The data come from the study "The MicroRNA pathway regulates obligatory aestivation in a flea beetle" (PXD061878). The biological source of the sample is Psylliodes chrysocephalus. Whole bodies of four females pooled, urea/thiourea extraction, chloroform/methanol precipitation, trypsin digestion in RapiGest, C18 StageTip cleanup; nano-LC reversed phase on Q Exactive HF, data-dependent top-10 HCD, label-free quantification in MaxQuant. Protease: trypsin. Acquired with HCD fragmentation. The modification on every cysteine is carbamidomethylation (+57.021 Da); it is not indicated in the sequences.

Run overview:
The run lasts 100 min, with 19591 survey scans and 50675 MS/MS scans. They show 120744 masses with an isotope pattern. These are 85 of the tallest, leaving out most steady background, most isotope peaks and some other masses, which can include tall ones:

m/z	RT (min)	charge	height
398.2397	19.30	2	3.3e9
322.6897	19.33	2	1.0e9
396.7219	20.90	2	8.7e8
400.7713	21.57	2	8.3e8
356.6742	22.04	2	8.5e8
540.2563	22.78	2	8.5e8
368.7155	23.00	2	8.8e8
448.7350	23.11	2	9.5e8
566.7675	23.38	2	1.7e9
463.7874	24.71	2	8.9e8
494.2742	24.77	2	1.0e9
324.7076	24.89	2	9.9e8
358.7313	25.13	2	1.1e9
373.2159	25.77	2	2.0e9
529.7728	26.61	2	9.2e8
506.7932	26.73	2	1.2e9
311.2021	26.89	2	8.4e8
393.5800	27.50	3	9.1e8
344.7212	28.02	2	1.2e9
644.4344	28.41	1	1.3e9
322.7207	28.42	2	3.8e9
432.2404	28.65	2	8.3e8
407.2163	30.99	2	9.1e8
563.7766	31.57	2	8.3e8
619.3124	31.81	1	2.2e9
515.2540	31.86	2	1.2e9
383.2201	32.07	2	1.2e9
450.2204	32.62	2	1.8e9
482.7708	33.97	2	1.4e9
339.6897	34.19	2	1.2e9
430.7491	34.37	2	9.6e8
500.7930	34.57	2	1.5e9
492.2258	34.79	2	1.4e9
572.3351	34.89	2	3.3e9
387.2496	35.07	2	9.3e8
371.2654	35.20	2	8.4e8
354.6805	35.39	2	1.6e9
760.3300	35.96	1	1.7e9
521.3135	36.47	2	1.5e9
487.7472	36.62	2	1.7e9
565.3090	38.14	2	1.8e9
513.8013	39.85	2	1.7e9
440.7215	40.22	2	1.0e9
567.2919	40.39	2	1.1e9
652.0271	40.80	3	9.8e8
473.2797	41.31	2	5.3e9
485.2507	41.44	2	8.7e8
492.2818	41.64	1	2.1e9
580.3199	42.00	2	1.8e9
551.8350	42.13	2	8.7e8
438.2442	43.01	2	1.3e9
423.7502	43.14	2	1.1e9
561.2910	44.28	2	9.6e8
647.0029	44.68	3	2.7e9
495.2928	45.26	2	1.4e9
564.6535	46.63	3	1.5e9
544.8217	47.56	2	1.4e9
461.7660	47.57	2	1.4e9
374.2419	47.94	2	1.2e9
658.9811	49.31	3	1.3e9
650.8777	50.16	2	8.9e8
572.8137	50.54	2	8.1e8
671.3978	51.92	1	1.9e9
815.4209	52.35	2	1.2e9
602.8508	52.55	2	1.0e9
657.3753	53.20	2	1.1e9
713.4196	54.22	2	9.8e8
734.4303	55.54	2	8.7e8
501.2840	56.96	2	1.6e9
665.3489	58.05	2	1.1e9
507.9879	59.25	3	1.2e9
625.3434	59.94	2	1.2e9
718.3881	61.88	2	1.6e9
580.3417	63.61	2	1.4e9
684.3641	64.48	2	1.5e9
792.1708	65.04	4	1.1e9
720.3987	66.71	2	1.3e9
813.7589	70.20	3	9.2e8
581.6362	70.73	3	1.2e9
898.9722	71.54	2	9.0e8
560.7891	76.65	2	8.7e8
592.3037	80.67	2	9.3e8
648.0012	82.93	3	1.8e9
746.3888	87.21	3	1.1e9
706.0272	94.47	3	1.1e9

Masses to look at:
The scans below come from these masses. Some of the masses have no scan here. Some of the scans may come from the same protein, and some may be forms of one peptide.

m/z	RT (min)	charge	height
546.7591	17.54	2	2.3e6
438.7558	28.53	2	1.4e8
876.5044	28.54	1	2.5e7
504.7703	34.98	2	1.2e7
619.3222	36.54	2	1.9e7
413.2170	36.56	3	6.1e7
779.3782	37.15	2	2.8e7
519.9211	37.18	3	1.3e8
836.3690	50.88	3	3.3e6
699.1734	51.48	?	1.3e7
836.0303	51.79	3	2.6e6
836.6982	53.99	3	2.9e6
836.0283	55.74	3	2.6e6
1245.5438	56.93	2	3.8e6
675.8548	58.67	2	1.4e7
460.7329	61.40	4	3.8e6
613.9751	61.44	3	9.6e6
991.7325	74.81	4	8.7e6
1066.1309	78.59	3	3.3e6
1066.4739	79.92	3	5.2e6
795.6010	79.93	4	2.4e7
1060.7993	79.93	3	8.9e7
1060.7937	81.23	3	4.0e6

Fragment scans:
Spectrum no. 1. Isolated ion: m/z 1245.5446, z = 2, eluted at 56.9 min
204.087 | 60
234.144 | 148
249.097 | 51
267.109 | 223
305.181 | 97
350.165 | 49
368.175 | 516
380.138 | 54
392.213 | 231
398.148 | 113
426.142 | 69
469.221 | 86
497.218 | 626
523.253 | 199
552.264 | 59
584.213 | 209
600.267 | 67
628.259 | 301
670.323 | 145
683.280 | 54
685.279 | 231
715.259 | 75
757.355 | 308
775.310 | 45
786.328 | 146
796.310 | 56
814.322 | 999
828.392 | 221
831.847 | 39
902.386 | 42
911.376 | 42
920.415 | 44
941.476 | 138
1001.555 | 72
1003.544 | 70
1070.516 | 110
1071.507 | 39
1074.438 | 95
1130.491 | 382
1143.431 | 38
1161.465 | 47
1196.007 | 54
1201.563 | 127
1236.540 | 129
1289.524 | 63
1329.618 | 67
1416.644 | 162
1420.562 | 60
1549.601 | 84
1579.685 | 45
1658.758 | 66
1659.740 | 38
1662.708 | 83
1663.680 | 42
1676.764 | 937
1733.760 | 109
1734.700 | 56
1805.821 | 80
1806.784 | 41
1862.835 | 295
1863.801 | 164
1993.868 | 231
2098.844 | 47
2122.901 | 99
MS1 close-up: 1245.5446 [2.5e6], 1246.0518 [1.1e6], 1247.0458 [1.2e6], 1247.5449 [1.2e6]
Labelled peaks: 234.144 y2 +SK | 305.181 y3 +A | 392.213 y4 +S | 523.253 y5 +M | 670.323 y6 +F | 757.355 y7 +S | 828.392 y8 +A | 941.476 y9 +L | 1070.516 y10 +E | 1201.563 y11 +M | 1329.618 y12 +Q | 1416.644 y13 +S | 1676.764 y15 +PY | 1805.821 y16 +E | 1862.835 y17 +G | 1993.868 y18 +M | 2122.901 y19 +E | 1130.491 y20^2+ +H | 1196.007 y21^2+ +M | 368.175 b3 +VMH | 497.218 b4 +E | 628.259 b5 +M | 685.279 b6 +G | 814.322 b7 +E | 911.376 b8 +P | 1074.438 b9 +Y | 1161.465 b10 +S | 1289.524 b11 +Q | 1420.562 b12 +M | 1549.601 b13 +E | 775.310 b13^2+ | 1662.708 b14 +L | 831.847 b14^2+ | 1658.758 y15-18 | 1659.740 y15-17 | 350.165 b3-18 | 796.310 b7-18 | 469.221 a4 | 600.267 a5 | 786.328 a7 | 1236.540 p-18^2+ | 249.097 int. HE-18 | 267.109 int. HE | 380.138 int. MHE-18 | 398.148 int. MHE
What it could be:
#1 VMHEMGEPYSQMELASFMSASK 0.99
Source protein: alanine transaminase (PSYICH_LOCUS15622, A0A9P0GGT7)

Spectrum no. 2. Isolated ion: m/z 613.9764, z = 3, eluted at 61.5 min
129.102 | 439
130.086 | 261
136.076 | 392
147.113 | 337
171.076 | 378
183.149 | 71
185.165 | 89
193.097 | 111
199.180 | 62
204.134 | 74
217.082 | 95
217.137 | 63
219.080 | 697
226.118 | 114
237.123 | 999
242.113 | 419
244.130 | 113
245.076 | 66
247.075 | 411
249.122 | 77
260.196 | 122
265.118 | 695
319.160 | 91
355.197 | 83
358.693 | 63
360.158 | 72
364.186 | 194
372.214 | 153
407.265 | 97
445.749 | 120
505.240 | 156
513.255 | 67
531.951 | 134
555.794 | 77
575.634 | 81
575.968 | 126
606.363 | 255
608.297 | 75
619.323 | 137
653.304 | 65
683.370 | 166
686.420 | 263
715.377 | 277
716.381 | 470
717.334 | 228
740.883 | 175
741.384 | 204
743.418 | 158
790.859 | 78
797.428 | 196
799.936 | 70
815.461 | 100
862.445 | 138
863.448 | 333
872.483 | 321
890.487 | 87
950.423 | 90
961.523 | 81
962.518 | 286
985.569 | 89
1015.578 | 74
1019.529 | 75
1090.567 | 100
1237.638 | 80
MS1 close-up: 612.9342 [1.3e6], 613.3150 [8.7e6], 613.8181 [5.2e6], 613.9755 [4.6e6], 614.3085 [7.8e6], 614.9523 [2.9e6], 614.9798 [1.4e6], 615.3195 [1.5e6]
Labelled peaks: 147.113 y1 +K | 260.196 y2 +L | 407.265 y3 +F | 204.134 y3^2+ | 606.363 y5 +AQ | 743.418 y6 +H | 372.214 y6^2+ | 890.487 y7 +F | 445.749 y7^2+ | 1019.529 y8 +E | 1090.567 y9 +A | 1237.638 y10 +F | 619.323 y10^2+ | 683.370 y11^2+ +K | 740.883 y12^2+ +D | 797.428 y13^2+ +L | 531.951 y13^3+ | 575.634 y14^3+ +M | 247.075 b2 +DM | 360.158 b3 +L | 950.423 b8 | 653.304 b11^2+ +FHA | 717.334 b12^2+ +Q | 790.859 b13^2+ +F | 129.102 y1-18 | 130.086 y1-17 | 219.080 a2 | 608.297 p-17^3+ | 575.968 y14^3+ isotope | 741.384 y12^2+ isotope
What it could be:
#1 DMLDKFAEFHAQFLK 0.99
Source protein: alanine transaminase (PSYICH_LOCUS15622, A0A9P0GGT7)

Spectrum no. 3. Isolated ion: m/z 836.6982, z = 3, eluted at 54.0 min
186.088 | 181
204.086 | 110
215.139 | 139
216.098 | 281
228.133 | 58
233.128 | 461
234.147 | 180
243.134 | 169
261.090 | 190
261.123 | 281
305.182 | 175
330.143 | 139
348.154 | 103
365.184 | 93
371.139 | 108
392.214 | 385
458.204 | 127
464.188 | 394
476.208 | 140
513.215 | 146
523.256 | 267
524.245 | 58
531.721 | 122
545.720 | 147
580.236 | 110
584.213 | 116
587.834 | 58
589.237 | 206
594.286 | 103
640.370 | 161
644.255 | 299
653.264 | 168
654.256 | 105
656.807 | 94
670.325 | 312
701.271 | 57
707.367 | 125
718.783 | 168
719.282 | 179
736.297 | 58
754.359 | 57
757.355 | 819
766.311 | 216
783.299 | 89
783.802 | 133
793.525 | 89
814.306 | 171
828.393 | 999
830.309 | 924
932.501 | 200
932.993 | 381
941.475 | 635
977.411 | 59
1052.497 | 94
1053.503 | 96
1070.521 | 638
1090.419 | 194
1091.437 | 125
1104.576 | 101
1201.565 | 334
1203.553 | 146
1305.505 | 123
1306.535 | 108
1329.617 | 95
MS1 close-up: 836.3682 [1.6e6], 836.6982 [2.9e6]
Labelled peaks: 234.147 y2 +SK | 305.182 y3 +A | 392.214 y4 +S | 523.256 y5 +M | 670.325 y6 +F | 757.355 y7 +S | 828.393 y8 +A | 941.475 y9 +L | 1070.521 y10 +E | 1201.565 y11 +M | 1329.617 y12 +Q | 513.215 b4 | 644.255 b5 +M | 701.271 b6 +G | 830.309 b7 +E | 464.188 b8^2+ +P | 1090.419 b9 +Y | 545.720 b9^2+ | 589.237 b10^2+ +S | 1305.505 b11 +Q | 653.264 b11^2+ | 718.783 b12^2+ +M | 783.299 b13^2+ +E | 1052.497 y10-18 | 1053.503 y10-17 | 656.807 y12-17^2+ | 580.236 b10-18^2+ | 215.139 int. EL-28 | 216.098 int. SQ | 233.128 int. PY-28 | 243.134 int. EL | 261.090 int. EM | 261.123 int. PY | 330.143 int. PYS-18 | 348.154 int. PYS | 736.297 int. PYSQME | 719.282 b12^2+ isotope | 783.802 b13^2+ isotope
What it could be:
#1 VM(+15.99)HEMGEPYSQMELASFMSASK isolated at M+2 0.90
#2 VMHEM(+15.99)GEPYSQMELASFMSASK isolated at M+2 0.05
Source protein: alanine transaminase (PSYICH_LOCUS15622, A0A9P0GGT7)

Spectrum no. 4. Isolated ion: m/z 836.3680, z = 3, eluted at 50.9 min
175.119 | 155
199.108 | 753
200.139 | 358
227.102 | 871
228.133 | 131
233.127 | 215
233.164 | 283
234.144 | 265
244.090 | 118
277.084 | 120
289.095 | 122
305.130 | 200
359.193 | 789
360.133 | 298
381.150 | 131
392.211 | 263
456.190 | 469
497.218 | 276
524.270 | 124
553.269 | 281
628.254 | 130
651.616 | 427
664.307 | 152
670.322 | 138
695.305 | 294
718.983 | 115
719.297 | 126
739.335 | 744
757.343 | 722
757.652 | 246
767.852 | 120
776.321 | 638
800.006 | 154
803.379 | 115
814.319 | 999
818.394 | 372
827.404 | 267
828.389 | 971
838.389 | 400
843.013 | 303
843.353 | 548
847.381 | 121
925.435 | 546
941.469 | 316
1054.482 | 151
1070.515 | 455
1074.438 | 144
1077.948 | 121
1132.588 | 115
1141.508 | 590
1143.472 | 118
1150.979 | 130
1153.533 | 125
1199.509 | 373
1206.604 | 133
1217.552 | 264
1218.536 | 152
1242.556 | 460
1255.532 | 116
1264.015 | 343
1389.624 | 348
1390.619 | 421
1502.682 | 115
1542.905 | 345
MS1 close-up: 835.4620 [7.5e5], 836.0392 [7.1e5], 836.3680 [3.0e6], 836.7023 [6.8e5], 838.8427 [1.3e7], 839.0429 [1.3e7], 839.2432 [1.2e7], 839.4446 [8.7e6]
Labelled peaks: 234.144 y2 +SK | 392.211 y4 +SA | 670.322 y6 +FM | 757.343 y7 +S | 828.389 y8 +A | 941.469 y9 +L | 1070.515 y10 +E | 1217.552 y11 +M(+15.99) | 497.218 b4 | 628.254 b5 +M | 814.319 b7 +GE | 456.190 b8^2+ +P | 1074.438 b9 +Y | 739.335 y7-18 | 664.307 y12-18^2+
What it could be:
#1 VMHEMGEPYSQM(+15.99)ELASFMSASK isolated at M+1 0.98
Source protein: alanine transaminase (PSYICH_LOCUS15622, A0A9P0GGT7)

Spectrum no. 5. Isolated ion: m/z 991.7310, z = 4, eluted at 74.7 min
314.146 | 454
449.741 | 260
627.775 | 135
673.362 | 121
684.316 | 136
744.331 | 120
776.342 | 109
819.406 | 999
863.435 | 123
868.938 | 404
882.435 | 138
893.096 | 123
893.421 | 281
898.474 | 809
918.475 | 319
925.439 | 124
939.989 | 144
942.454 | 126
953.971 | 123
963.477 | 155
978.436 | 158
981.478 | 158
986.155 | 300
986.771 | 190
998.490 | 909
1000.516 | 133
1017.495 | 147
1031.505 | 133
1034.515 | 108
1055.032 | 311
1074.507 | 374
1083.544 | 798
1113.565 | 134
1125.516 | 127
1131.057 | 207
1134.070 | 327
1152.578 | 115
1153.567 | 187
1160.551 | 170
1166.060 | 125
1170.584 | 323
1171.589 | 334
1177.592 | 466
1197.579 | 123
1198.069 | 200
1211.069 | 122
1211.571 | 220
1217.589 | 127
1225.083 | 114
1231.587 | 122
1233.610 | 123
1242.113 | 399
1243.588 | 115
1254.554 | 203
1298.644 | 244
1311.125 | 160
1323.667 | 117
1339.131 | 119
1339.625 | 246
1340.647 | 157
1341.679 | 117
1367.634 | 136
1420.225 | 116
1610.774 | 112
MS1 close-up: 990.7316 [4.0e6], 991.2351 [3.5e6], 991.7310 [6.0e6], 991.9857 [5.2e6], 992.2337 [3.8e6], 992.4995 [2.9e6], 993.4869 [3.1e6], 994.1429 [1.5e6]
Labelled peaks: 819.406 y15^2+ | 868.938 y16^2+ +V | 918.475 y17^2+ +V | 998.490 y18^2+ +C | 1055.032 y19^2+ +I | 1083.544 y20^2+ +G | 1134.070 y21^2+ +T | 1177.592 y22^2+ +S | 1242.113 y23^2+ +E | 1298.644 y24^2+ +L | 314.146 b3 +NQA | 744.331 b7 | 978.436 b9 +YA | 1125.516 b10 +F | 1254.554 b11 +E | 1367.634 b12 +L | 1233.610 y23-17^2+ | 1339.625 a12
What it could be:
#1 NQAPDAFYAFELLESTGICVVPGSGFGQRPGTHHFR isolated at M+1 0.90
Source protein: alanine transaminase (PSYICH_LOCUS15622, A0A9P0GGT7)

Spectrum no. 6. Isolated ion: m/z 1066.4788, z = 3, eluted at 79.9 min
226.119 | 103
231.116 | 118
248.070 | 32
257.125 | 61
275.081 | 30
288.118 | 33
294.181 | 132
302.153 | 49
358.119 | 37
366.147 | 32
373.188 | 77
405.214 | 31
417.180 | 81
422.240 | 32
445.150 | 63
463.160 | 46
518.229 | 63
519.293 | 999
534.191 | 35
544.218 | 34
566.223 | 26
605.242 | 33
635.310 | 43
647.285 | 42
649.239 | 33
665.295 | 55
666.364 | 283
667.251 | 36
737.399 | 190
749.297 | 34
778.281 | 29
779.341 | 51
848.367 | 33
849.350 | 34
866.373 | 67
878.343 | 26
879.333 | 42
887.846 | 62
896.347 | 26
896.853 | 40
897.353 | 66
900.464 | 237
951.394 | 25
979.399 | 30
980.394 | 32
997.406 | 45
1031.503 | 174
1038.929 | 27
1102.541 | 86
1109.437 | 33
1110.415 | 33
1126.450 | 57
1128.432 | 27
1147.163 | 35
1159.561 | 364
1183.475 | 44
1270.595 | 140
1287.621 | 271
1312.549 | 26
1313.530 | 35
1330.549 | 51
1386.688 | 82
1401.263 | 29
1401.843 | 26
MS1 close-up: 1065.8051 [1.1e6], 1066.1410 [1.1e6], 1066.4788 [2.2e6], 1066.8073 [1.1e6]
Labelled peaks: 294.181 y2 +FK | 422.240 y3 +Q | 519.293 y4 +P | 666.364 y5 +F | 737.399 y6 +A | 900.464 y7 +Y | 1031.503 y8 +M | 1102.541 y9 +A | 1159.561 y10 +G | 1287.621 y11 +Q | 1386.688 y12 +V | 231.116 b2 +MV | 302.153 b3 +A | 417.180 b4 +D | 518.229 b5 +T | 665.295 b6 +F | 779.341 b7 +N | 866.373 b8 +S | 405.214 y3-17 | 1270.595 y11-17 | 647.285 b6-18 | 848.367 b8-18 | 849.350 b8-17 | 226.119 int. PQ | 248.070 int. SC | 257.125 int. QGA | 275.081 int. CN | 288.118 int. ADT | 366.147 int. AMY | 373.188 int. FPQ | 463.160 int. SCNT
What it could be:
#1 MVADTFNSM(+15.99)EGFSCNTVQGAMYAFPQFK isolated at M+3 0.90
Source protein: alanine transaminase (PSYICH_LOCUS15622, A0A9P0GGT7)

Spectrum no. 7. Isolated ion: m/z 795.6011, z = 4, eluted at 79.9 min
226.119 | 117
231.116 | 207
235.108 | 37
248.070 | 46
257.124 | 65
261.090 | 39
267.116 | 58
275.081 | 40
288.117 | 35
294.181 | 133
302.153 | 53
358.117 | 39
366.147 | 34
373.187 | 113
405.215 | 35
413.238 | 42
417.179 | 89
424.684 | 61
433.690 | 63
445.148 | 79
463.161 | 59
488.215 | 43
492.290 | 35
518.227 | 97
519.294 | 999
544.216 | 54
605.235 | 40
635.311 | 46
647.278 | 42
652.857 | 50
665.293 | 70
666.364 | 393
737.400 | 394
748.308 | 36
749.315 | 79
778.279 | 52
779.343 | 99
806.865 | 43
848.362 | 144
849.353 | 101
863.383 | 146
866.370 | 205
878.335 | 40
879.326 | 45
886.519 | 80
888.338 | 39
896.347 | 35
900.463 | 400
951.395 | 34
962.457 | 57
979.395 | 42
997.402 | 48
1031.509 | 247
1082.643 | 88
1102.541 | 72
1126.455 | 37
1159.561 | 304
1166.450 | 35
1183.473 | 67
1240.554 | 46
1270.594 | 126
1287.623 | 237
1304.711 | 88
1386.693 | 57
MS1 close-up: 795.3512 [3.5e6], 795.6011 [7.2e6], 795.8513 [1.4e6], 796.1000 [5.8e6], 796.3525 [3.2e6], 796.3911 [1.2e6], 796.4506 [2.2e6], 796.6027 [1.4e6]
Labelled peaks: 294.181 y2 +FK | 519.294 y4 +PQ | 666.364 y5 +F | 737.400 y6 +A | 900.463 y7 +Y | 1031.509 y8 +M | 1102.541 y9 +A | 1159.561 y10 +G | 1287.623 y11 +Q | 1386.693 y12 +V | 231.116 b2 +MV | 302.153 b3 +A | 417.179 b4 +D | 518.227 b5 +T | 665.293 b6 +F | 779.343 b7 +N | 866.370 b8 +S | 997.402 b9 +M | 1126.455 b10 +E | 1183.473 b11 +G | 405.215 y3-17 | 1270.594 y11-17 | 647.278 b6-18 | 848.362 b8-18 | 849.353 b8-17 | 979.395 b9-18 | 1166.450 b11-17 | 226.119 int. PQ | 235.108 int. FS | 248.070 int. SC | 257.124 int. QGA | 261.090 int. ME | 275.081 int. CN | 288.117 int. ADT | 366.147 int. AMY | 373.187 int. FPQ | 463.161 int. SCNT
What it could be:
#1 MVADTFNSMEGFSCNTVQGAMYAFPQFK isolated at M+1 0.98
Source protein: alanine transaminase (PSYICH_LOCUS15622, A0A9P0GGT7)

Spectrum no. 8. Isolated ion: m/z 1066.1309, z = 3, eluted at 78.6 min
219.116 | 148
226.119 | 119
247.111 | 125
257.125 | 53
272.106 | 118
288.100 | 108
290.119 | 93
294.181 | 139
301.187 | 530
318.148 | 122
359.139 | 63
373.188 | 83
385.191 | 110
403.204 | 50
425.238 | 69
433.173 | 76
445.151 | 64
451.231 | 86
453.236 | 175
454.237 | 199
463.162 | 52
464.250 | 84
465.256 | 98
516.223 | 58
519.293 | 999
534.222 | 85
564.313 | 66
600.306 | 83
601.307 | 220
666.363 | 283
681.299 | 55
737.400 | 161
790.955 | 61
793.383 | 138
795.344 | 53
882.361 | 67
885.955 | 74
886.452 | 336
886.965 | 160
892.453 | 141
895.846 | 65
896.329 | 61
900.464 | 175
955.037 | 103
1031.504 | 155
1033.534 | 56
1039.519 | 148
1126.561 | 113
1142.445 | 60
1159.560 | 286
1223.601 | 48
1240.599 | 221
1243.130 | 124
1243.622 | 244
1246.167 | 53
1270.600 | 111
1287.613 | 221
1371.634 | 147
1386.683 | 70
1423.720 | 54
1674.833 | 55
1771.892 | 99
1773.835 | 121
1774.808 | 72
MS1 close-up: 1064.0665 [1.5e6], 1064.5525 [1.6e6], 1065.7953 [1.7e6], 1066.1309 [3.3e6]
Labelled peaks: 294.181 y2 +FK | 519.293 y4 +PQ | 666.363 y5 +F | 737.400 y6 +A | 900.464 y7 +Y | 1031.504 y8 +M | 1159.560 y10 +GA | 1287.613 y11 +Q | 1386.683 y12 +V | 247.111 b2 +M(+15.99)V | 318.148 b3 +A | 433.173 b4 +D | 534.222 b5 +T | 681.299 b6 +F | 795.344 b7 +N | 882.361 b8 +S | 1142.445 b10 +ME | 1270.600 y11-17 | 219.116 a2 | 257.125 int. QGA | 373.188 int. FPQ | 463.162 int. SCNT
What it could be:
#1 M(+15.99)VADTFNSMEGFSCNTVQGAMYAFPQFK isolated at M+2 0.95
Source protein: alanine transaminase (PSYICH_LOCUS15622, A0A9P0GGT7)

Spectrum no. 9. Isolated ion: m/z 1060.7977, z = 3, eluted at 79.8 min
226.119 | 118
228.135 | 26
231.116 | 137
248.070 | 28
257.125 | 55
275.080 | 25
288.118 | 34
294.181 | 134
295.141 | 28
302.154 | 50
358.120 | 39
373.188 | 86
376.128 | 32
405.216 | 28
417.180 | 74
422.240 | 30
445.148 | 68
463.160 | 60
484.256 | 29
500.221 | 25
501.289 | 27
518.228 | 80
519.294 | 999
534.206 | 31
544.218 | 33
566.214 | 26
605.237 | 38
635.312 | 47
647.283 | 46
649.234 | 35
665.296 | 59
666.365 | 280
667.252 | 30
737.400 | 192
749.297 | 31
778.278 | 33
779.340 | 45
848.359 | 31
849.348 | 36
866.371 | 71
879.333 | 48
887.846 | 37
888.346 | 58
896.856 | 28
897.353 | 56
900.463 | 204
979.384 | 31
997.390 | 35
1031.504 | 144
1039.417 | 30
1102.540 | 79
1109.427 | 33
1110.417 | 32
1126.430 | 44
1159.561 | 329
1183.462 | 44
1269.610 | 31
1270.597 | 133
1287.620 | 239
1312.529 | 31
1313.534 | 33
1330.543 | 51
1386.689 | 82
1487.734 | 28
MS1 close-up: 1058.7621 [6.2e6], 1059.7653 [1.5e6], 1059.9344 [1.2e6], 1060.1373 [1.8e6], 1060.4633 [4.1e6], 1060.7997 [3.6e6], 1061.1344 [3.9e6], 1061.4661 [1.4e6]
Labelled peaks: 294.181 y2 +FK | 422.240 y3 +Q | 519.294 y4 +P | 666.365 y5 +F | 737.400 y6 +A | 900.463 y7 +Y | 1031.504 y8 +M | 1102.540 y9 +A | 1159.561 y10 +G | 1287.620 y11 +Q | 1386.689 y12 +V | 1487.734 y13 +T | 231.116 b2 +MV | 302.154 b3 +A | 417.180 b4 +D | 518.228 b5 +T | 665.296 b6 +F | 779.340 b7 +N | 866.371 b8 +S | 1330.543 b12 | 405.216 y3-17 | 1270.597 y11-17 | 500.221 b5-18 | 647.283 b6-18 | 848.359 b8-18 | 849.348 b8-17 | 1109.427 b10-17 | 1312.529 b12-18 | 226.119 int. PQ | 228.135 int. VQ | 248.070 int. SC | 257.125 int. QGA | 275.080 int. CN | 288.118 int. ADT | 358.120 int. CNT-18 | 373.188 int. FPQ | 376.128 int. CNT | 463.160 int. SCNT | 1313.534 b12-18 isotope
What it could be:
#1 MVADTFNSMEGFSCNTVQGAMYAFPQFK isolated at M+2 0.90
#2 MVADTFNSMEGFSCN(+0.98)TVQGAMYAFPQFK isolated at M+1 0.10
Source protein: alanine transaminase (PSYICH_LOCUS15622, A0A9P0GGT7)

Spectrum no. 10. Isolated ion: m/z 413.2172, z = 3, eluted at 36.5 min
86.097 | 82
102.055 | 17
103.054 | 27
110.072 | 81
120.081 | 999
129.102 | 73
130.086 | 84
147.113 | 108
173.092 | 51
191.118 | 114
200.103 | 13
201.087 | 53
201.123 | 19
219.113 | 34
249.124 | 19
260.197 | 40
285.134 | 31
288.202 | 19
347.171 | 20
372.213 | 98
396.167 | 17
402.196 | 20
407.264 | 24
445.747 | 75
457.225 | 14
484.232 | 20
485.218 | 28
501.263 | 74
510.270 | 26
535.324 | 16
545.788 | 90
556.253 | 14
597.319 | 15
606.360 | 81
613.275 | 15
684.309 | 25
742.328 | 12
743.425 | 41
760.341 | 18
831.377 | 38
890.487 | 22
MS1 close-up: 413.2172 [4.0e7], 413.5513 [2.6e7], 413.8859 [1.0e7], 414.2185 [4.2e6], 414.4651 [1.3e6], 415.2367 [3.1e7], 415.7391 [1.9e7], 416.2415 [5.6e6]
Relative to scan 2, the neutral mass is about 602.28 Da lighter. Shared peaks include that scan's y1, y2, y3, y5, y6, y6^2+, y7 and y7^2+.
Labelled peaks: 147.113 y1 +K | 260.197 y2 +L | 407.264 y3 +F | 535.324 y4 +Q | 606.360 y5 +A | 743.425 y6 +H | 372.213 y6^2+ | 890.487 y7 +F | 445.747 y7^2+ | 510.270 y8^2+ +E | 545.788 y9^2+ +A | 219.113 b2 +FA | 831.377 b7 | 129.102 y1-18 | 130.086 y1-17 | 501.263 y8-18^2+ | 191.118 a2 | 173.092 int. AE-28 | 200.103 int. AQ | 201.087 int. AE | 285.134 int. FH | 347.171 int. AQF | 484.232 int. FHAQ | 485.218 int. AEFH | 86.097 imm. L/I | 102.055 imm. E | 110.072 imm. H | 120.081 imm. F
What it could be:
#1 FAEFHAQFLK 0.99
Source protein: alanine transaminase (PSYICH_LOCUS15622, A0A9P0GGT7)

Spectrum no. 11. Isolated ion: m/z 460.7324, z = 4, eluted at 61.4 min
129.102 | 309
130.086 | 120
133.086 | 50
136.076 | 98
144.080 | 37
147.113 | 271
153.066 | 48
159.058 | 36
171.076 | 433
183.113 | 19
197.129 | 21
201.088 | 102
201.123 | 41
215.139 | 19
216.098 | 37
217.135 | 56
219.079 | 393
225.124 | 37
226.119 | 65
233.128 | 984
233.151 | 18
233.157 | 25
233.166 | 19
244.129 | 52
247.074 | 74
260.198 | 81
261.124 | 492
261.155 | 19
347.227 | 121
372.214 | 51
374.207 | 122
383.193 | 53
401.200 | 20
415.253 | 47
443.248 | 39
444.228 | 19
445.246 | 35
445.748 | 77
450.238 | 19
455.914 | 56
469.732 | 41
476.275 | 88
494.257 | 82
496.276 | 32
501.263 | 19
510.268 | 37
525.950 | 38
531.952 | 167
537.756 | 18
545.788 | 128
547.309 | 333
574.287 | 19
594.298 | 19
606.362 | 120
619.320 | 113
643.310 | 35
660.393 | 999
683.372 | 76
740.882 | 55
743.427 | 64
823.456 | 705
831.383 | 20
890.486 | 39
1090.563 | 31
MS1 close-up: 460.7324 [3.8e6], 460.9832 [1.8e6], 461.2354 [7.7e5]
The same neutral mass as scan 2, in a different charge state and at about the same time. The peaks in common include scan 2's y6^2+, y7, y7^2+, y9, y10^2+, y11^2+, y12^2+ and y13^3+.
Labelled peaks: 147.113 y1 +K | 260.198 y2 +L | 606.362 y5 +AQF | 743.427 y6 +H | 372.214 y6^2+ | 890.486 y7 +F | 445.748 y7^2+ | 510.268 y8^2+ +E | 1090.563 y9 +A | 545.788 y9^2+ | 619.320 y10^2+ +F | 683.372 y11^2+ +K | 455.914 y11^3+ | 740.882 y12^2+ +D | 494.257 y12^3+ | 531.952 y13^3+ +L | 247.074 b2 +DM | 129.102 y1-18 | 130.086 y1-17 | 501.263 y8-18^2+ | 219.079 a2
What it could be:
#1 DMLDKFAEFHAQFLK 0.99
Source protein: alanine transaminase (PSYICH_LOCUS15622, A0A9P0GGT7)

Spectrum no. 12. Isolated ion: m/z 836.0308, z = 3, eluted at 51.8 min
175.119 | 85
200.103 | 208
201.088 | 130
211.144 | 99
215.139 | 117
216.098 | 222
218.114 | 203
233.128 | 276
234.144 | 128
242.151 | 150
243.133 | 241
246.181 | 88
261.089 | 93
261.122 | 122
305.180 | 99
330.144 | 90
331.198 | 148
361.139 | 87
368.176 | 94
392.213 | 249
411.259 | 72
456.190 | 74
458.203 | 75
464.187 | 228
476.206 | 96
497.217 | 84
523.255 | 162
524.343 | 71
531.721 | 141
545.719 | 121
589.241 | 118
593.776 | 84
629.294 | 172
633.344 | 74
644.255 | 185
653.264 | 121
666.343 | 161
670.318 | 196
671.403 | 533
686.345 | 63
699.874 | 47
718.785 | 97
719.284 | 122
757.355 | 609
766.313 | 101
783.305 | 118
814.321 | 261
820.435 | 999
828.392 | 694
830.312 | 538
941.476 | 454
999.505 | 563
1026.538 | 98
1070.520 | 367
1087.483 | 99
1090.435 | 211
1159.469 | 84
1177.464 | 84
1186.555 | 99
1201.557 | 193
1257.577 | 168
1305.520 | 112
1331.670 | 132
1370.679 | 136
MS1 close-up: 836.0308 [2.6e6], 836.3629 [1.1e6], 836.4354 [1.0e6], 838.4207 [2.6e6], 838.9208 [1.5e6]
Compared with scan 1, this peptide measures about 16.00 Da heavier. The peaks in common include scan 1's y4, y5, y6, y7, y8, y9, y10 and y11. Moved by the same mass: scan 1's b5 to 644.255, b7 to 830.312, b9 to 1090.435, b10 to 1177.464, b11 to 1305.520.
Labelled peaks: 234.144 y2 +SK | 305.180 y3 +A | 392.213 y4 +S | 523.255 y5 +M | 670.318 y6 +F | 757.355 y7 +S | 828.392 y8 +A | 941.476 y9 +L | 1070.520 y10 +E | 1201.557 y11 +M | 368.176 b3 +VMH | 497.217 b4 +E | 644.255 b5 +M(+15.99) | 830.312 b7 +GE | 464.187 b8^2+ +P | 1090.435 b9 +Y | 545.719 b9^2+ | 1177.464 b10 +S | 589.241 b10^2+ | 1305.520 b11 +Q | 653.264 b11^2+ | 718.785 b12^2+ +M | 783.305 b13^2+ +E | 766.313 b7-64 | 215.139 int. EL-28 | 216.098 int. SQ | 233.128 int. PY-28 | 243.133 int. EL | 261.089 int. ME | 261.122 int. PY | 719.284 b12^2+ isotope
What it could be:
#1 VMHEM(+15.99)GEPYSQMELASFMSASK 0.99
Source protein: alanine transaminase (PSYICH_LOCUS15622, A0A9P0GGT7)

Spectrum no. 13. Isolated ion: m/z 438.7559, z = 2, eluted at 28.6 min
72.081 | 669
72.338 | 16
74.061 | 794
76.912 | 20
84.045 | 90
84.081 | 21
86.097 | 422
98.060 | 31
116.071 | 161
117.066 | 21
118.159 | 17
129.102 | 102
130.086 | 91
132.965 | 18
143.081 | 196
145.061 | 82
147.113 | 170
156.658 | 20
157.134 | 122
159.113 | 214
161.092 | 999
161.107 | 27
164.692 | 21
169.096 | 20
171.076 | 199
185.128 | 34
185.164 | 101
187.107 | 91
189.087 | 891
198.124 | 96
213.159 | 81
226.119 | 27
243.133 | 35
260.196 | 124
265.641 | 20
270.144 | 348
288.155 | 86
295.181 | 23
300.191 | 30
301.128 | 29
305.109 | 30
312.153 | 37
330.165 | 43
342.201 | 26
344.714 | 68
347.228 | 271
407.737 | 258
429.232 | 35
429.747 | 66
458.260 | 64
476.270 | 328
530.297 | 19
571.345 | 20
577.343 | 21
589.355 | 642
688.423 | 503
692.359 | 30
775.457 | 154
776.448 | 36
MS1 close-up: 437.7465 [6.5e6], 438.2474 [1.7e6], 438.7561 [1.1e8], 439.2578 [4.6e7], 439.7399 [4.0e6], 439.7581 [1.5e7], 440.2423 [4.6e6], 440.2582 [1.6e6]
Labelled peaks: 147.113 y1 +K | 260.196 y2 +L | 347.228 y3 +S | 476.270 y4 +E | 589.355 y5 +L | 295.181 y5^2+ | 688.423 y6 +V | 344.714 y6^2+ | 775.457 y7 +S | 189.087 b2 +TS | 288.155 b3 +V | 129.102 y1-18 | 130.086 y1-17 | 458.260 y4-18 | 571.345 y5-18 | 171.076 b2-18 | 270.144 b3-18 | 74.061 a1 | 161.092 a2 | 429.747 p-18^2+ | 159.113 int. SV-28 | 169.096 int. SV-18 | 185.164 int. VL-28 | 187.107 int. SV | 213.159 int. VL | 243.133 int. LE | 300.191 int. SVL | 312.153 int. LES-18 | 330.165 int. LES | 342.201 int. VLE | 429.232 int. SVLE | 72.081 imm. V | 84.045 imm. E-18 | 84.081 imm. K-17 | 86.097 imm. L/I
What it could be:
#1 TSVLESLK 0.99
Source protein: alanine transaminase (PSYICH_LOCUS15622, A0A9P0GGT7)

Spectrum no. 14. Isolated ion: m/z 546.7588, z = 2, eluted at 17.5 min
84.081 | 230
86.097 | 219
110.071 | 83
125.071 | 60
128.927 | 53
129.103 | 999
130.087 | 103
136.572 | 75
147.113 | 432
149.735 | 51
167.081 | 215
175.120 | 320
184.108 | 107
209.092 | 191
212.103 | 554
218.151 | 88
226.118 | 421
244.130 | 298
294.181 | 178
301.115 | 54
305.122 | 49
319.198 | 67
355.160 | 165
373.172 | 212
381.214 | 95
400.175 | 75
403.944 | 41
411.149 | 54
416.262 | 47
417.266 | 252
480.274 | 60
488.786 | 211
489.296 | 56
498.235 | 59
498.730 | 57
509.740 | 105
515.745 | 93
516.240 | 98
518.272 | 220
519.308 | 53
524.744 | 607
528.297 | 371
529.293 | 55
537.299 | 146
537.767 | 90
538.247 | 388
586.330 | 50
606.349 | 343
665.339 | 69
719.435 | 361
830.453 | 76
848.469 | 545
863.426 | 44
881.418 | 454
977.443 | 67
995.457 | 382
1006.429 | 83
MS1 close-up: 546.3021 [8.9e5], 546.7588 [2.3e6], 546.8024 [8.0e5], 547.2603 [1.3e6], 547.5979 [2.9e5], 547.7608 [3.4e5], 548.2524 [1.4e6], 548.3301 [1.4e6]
Labelled peaks: 147.113 y1 +K | 294.181 y2 +F | 381.214 y3 +S | 518.272 y4 +H | 665.339 y5 +F | 881.418 y7 +SE | 995.457 y8 +N | 498.235 y8^2+ | 212.103 b2 +PN | 400.175 b7^2+ | 129.103 y1-18 | 130.087 y1-17 | 977.443 y8-18 | 411.149 b4-17 | 184.108 a2 | 538.247 p-17^2+ | 84.081 imm. K-17 | 110.071 imm. H
What it could be:
#1 PNSEFHSFK 0.99
Source protein: alanine transaminase (PSYICH_LOCUS15622, A0A9P0GGT7)

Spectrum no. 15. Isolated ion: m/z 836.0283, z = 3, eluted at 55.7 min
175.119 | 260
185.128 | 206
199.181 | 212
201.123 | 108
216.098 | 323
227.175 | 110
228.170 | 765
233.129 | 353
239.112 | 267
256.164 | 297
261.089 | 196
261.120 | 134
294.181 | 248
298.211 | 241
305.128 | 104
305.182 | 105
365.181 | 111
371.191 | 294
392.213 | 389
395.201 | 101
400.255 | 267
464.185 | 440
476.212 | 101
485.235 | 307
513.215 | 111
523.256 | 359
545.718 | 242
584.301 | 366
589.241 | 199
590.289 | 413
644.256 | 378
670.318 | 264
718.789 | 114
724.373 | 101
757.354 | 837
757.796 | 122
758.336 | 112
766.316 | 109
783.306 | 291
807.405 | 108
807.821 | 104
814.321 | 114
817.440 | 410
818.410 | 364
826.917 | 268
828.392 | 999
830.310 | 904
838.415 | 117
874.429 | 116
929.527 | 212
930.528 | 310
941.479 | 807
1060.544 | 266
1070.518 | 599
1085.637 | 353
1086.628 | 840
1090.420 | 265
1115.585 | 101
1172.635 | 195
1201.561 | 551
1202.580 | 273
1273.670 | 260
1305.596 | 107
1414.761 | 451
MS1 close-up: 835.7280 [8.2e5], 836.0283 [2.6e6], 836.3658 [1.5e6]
The same precursor as scan 12, but 4 min later. A modification may sit on another residue here, which would move the fragments between the two sites. Shared peaks include that scan's y4, y5, y6, y7, y8, y9, y10 and y11.
Labelled peaks: 305.182 y3 +ASK | 392.213 y4 +S | 523.256 y5 +M | 670.318 y6 +F | 757.354 y7 +S | 828.392 y8 +A | 941.479 y9 +L | 1070.518 y10 +E | 1201.561 y11 +M | 513.215 b4 | 644.256 b5 +M | 830.310 b7 +GE | 464.185 b8^2+ +P | 1090.420 b9 +Y | 545.718 b9^2+ | 589.241 b10^2+ +S | 718.789 b12^2+ +QM | 783.306 b13^2+ +E | 766.316 b7-64 | 185.128 int. LA | 216.098 int. SQ | 261.089 int. EM | 476.212 int. PYSQ
What it could be:
#1 VM(+15.99)HEMGEPYSQMELASFMSASK 0.80
#2 VMHEM(+15.99)GEPYSQMELASFMSASK 0.20
Source protein: alanine transaminase (PSYICH_LOCUS15622, A0A9P0GGT7)

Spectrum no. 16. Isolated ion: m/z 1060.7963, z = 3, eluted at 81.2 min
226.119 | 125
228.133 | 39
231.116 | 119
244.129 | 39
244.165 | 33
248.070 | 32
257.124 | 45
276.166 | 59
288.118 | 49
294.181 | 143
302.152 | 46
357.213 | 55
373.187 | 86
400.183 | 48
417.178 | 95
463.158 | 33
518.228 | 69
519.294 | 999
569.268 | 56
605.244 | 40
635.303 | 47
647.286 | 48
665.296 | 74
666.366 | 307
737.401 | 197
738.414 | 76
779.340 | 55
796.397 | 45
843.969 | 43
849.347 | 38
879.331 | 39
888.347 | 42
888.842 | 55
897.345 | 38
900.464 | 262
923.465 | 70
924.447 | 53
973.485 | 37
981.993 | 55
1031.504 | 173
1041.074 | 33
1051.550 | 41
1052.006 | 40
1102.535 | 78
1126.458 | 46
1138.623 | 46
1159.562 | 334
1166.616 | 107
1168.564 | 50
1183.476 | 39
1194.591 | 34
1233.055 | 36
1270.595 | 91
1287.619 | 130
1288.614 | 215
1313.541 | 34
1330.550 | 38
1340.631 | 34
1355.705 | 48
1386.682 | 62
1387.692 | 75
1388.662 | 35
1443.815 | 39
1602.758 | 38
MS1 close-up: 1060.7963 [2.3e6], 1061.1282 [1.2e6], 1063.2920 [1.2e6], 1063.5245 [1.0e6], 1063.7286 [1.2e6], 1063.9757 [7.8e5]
Labelled peaks: 294.181 y2 +FK | 519.294 y4 +PQ | 666.366 y5 +F | 737.401 y6 +A | 900.464 y7 +Y | 1031.504 y8 +M | 1102.535 y9 +A | 1159.562 y10 +G | 1287.619 y11 +Q | 1386.682 y12 +V | 1602.758 y14 +N(+0.98)T | 231.116 b2 +MV | 302.152 b3 +A | 417.178 b4 +D | 518.228 b5 +T | 665.296 b6 +F | 779.340 b7 +N | 1126.458 b10 +SME | 1183.476 b11 +G | 1330.550 b12 +F | 1270.595 y11-17 | 647.286 b6-18 | 849.347 b8-17 | 226.119 int. PQ | 228.133 int. VQ | 248.070 int. SC | 257.124 int. QGA | 288.118 int. ADT | 373.187 int. FPQ | 1288.614 y11 isotope | 1387.692 y12 isotope
What it could be:
#1 MVADTFNSMEGFSCN(+0.98)TVQGAMYAFPQFK isolated at M+1 0.80
#2 MVADTFNSMEGFSCNTVQGAMYAFPQFK isolated at M+2 0.10
Source protein: alanine transaminase (PSYICH_LOCUS15622, A0A9P0GGT7)

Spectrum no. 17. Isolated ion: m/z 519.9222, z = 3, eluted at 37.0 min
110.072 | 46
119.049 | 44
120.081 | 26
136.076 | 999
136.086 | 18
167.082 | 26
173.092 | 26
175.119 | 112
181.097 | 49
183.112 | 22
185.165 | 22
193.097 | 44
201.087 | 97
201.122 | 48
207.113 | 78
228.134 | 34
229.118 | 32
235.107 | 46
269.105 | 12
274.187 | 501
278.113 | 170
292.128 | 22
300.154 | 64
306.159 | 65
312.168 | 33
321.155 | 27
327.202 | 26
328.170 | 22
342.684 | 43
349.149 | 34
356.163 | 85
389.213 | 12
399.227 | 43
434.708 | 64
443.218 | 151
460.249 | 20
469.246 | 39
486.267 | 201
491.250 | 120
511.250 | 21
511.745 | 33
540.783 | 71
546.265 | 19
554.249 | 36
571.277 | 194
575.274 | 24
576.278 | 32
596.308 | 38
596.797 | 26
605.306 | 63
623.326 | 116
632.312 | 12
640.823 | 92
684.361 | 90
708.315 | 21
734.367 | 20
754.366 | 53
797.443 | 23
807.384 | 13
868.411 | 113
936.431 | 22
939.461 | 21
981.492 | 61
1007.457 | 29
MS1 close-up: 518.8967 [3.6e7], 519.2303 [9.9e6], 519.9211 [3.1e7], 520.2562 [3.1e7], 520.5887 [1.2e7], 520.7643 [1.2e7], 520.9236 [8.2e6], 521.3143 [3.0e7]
Labelled peaks: 175.119 y1 +R | 274.187 y2 +V | 389.213 y3 +D | 486.267 y4 +P | 623.326 y5 +H | 312.168 y5^2+ | 754.366 y6 +M | 868.411 y7 +N | 434.708 y7^2+ | 981.492 y8 +L | 491.250 y8^2+ | 540.783 y9^2+ +V | 605.306 y10^2+ +E | 640.823 y11^2+ +A | 278.113 b3 +GGY | 349.149 b4 +A | 596.797 y10-17^2+ | 632.312 y11-17^2+ | 321.155 a4 | 173.092 int. AE-28 | 201.087 int. AE | 201.122 int. EV-28 | 207.113 int. YA-28 | 228.134 int. LN | 229.118 int. EV | 235.107 int. YA | 269.105 int. MH | 292.128 int. GYA | 300.154 int. AEV | 327.202 int. VLN | 110.072 imm. H | 136.076 imm. Y
What it could be:
#1 GGYAEVLNMHPDVR 0.99
Source protein: alanine transaminase (PSYICH_LOCUS15622, A0A9P0GGT7)

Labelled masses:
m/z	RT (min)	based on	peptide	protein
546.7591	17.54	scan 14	PNSEFHSFK	alanine transaminase (A0A9P0GGT7)
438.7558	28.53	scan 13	TSVLESLK	alanine transaminase (A0A9P0GGT7)
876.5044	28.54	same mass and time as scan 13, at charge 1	TSVLESLK	alanine transaminase (A0A9P0GGT7)
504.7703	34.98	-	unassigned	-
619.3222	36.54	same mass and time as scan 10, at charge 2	FAEFHAQFLK	alanine transaminase (A0A9P0GGT7)
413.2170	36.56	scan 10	FAEFHAQFLK	alanine transaminase (A0A9P0GGT7)
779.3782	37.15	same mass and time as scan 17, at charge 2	GGYAEVLNMHPDVR	alanine transaminase (A0A9P0GGT7)
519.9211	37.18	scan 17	GGYAEVLNMHPDVR	alanine transaminase (A0A9P0GGT7)
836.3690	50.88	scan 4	VMHEMGEPYSQM(+15.99)ELASFMSASK isolated at M+1	alanine transaminase (A0A9P0GGT7)
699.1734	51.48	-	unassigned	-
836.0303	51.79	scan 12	VMHEM(+15.99)GEPYSQMELASFMSASK	alanine transaminase (A0A9P0GGT7)
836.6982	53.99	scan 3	VM(+15.99)HEMGEPYSQMELASFMSASK isolated at M+2 (site uncertain)	alanine transaminase (A0A9P0GGT7)
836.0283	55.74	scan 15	VM(+15.99)HEMGEPYSQMELASFMSASK (site uncertain)	alanine transaminase (A0A9P0GGT7)
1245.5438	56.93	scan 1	VMHEMGEPYSQMELASFMSASK	alanine transaminase (A0A9P0GGT7)
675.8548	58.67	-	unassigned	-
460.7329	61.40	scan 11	DMLDKFAEFHAQFLK	alanine transaminase (A0A9P0GGT7)
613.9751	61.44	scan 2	DMLDKFAEFHAQFLK	alanine transaminase (A0A9P0GGT7)
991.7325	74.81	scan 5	NQAPDAFYAFELLESTGICVVPGSGFGQRPGTHHFR isolated at M+1	alanine transaminase (A0A9P0GGT7)
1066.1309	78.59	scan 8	M(+15.99)VADTFNSMEGFSCNTVQGAMYAFPQFK isolated at M+2	alanine transaminase (A0A9P0GGT7)
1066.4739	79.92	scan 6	MVADTFNSM(+15.99)EGFSCNTVQGAMYAFPQFK isolated at M+3	alanine transaminase (A0A9P0GGT7)
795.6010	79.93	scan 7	MVADTFNSMEGFSCNTVQGAMYAFPQFK isolated at M+1	alanine transaminase (A0A9P0GGT7)
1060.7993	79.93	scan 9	MVADTFNSMEGFSCNTVQGAMYAFPQFK isolated at M+2	alanine transaminase (A0A9P0GGT7)
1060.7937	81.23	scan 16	MVADTFNSMEGFSCN(+0.98)TVQGAMYAFPQFK isolated at M+1 (uncertain)	alanine transaminase (A0A9P0GGT7)

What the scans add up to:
- Scans 1, 2, 3, 4, 5, 6, 7, 8, 9, 10, 11, 12, 13, 14, 15, 16 and 17: 8 peptides of alanine transaminase (PSYICH_LOCUS15622, A0A9P0GGT7). These scans cover residues 312-320, 322-343, 353-366, 409-416, 421-448, 461-496 and 508-522 of its 525 residues.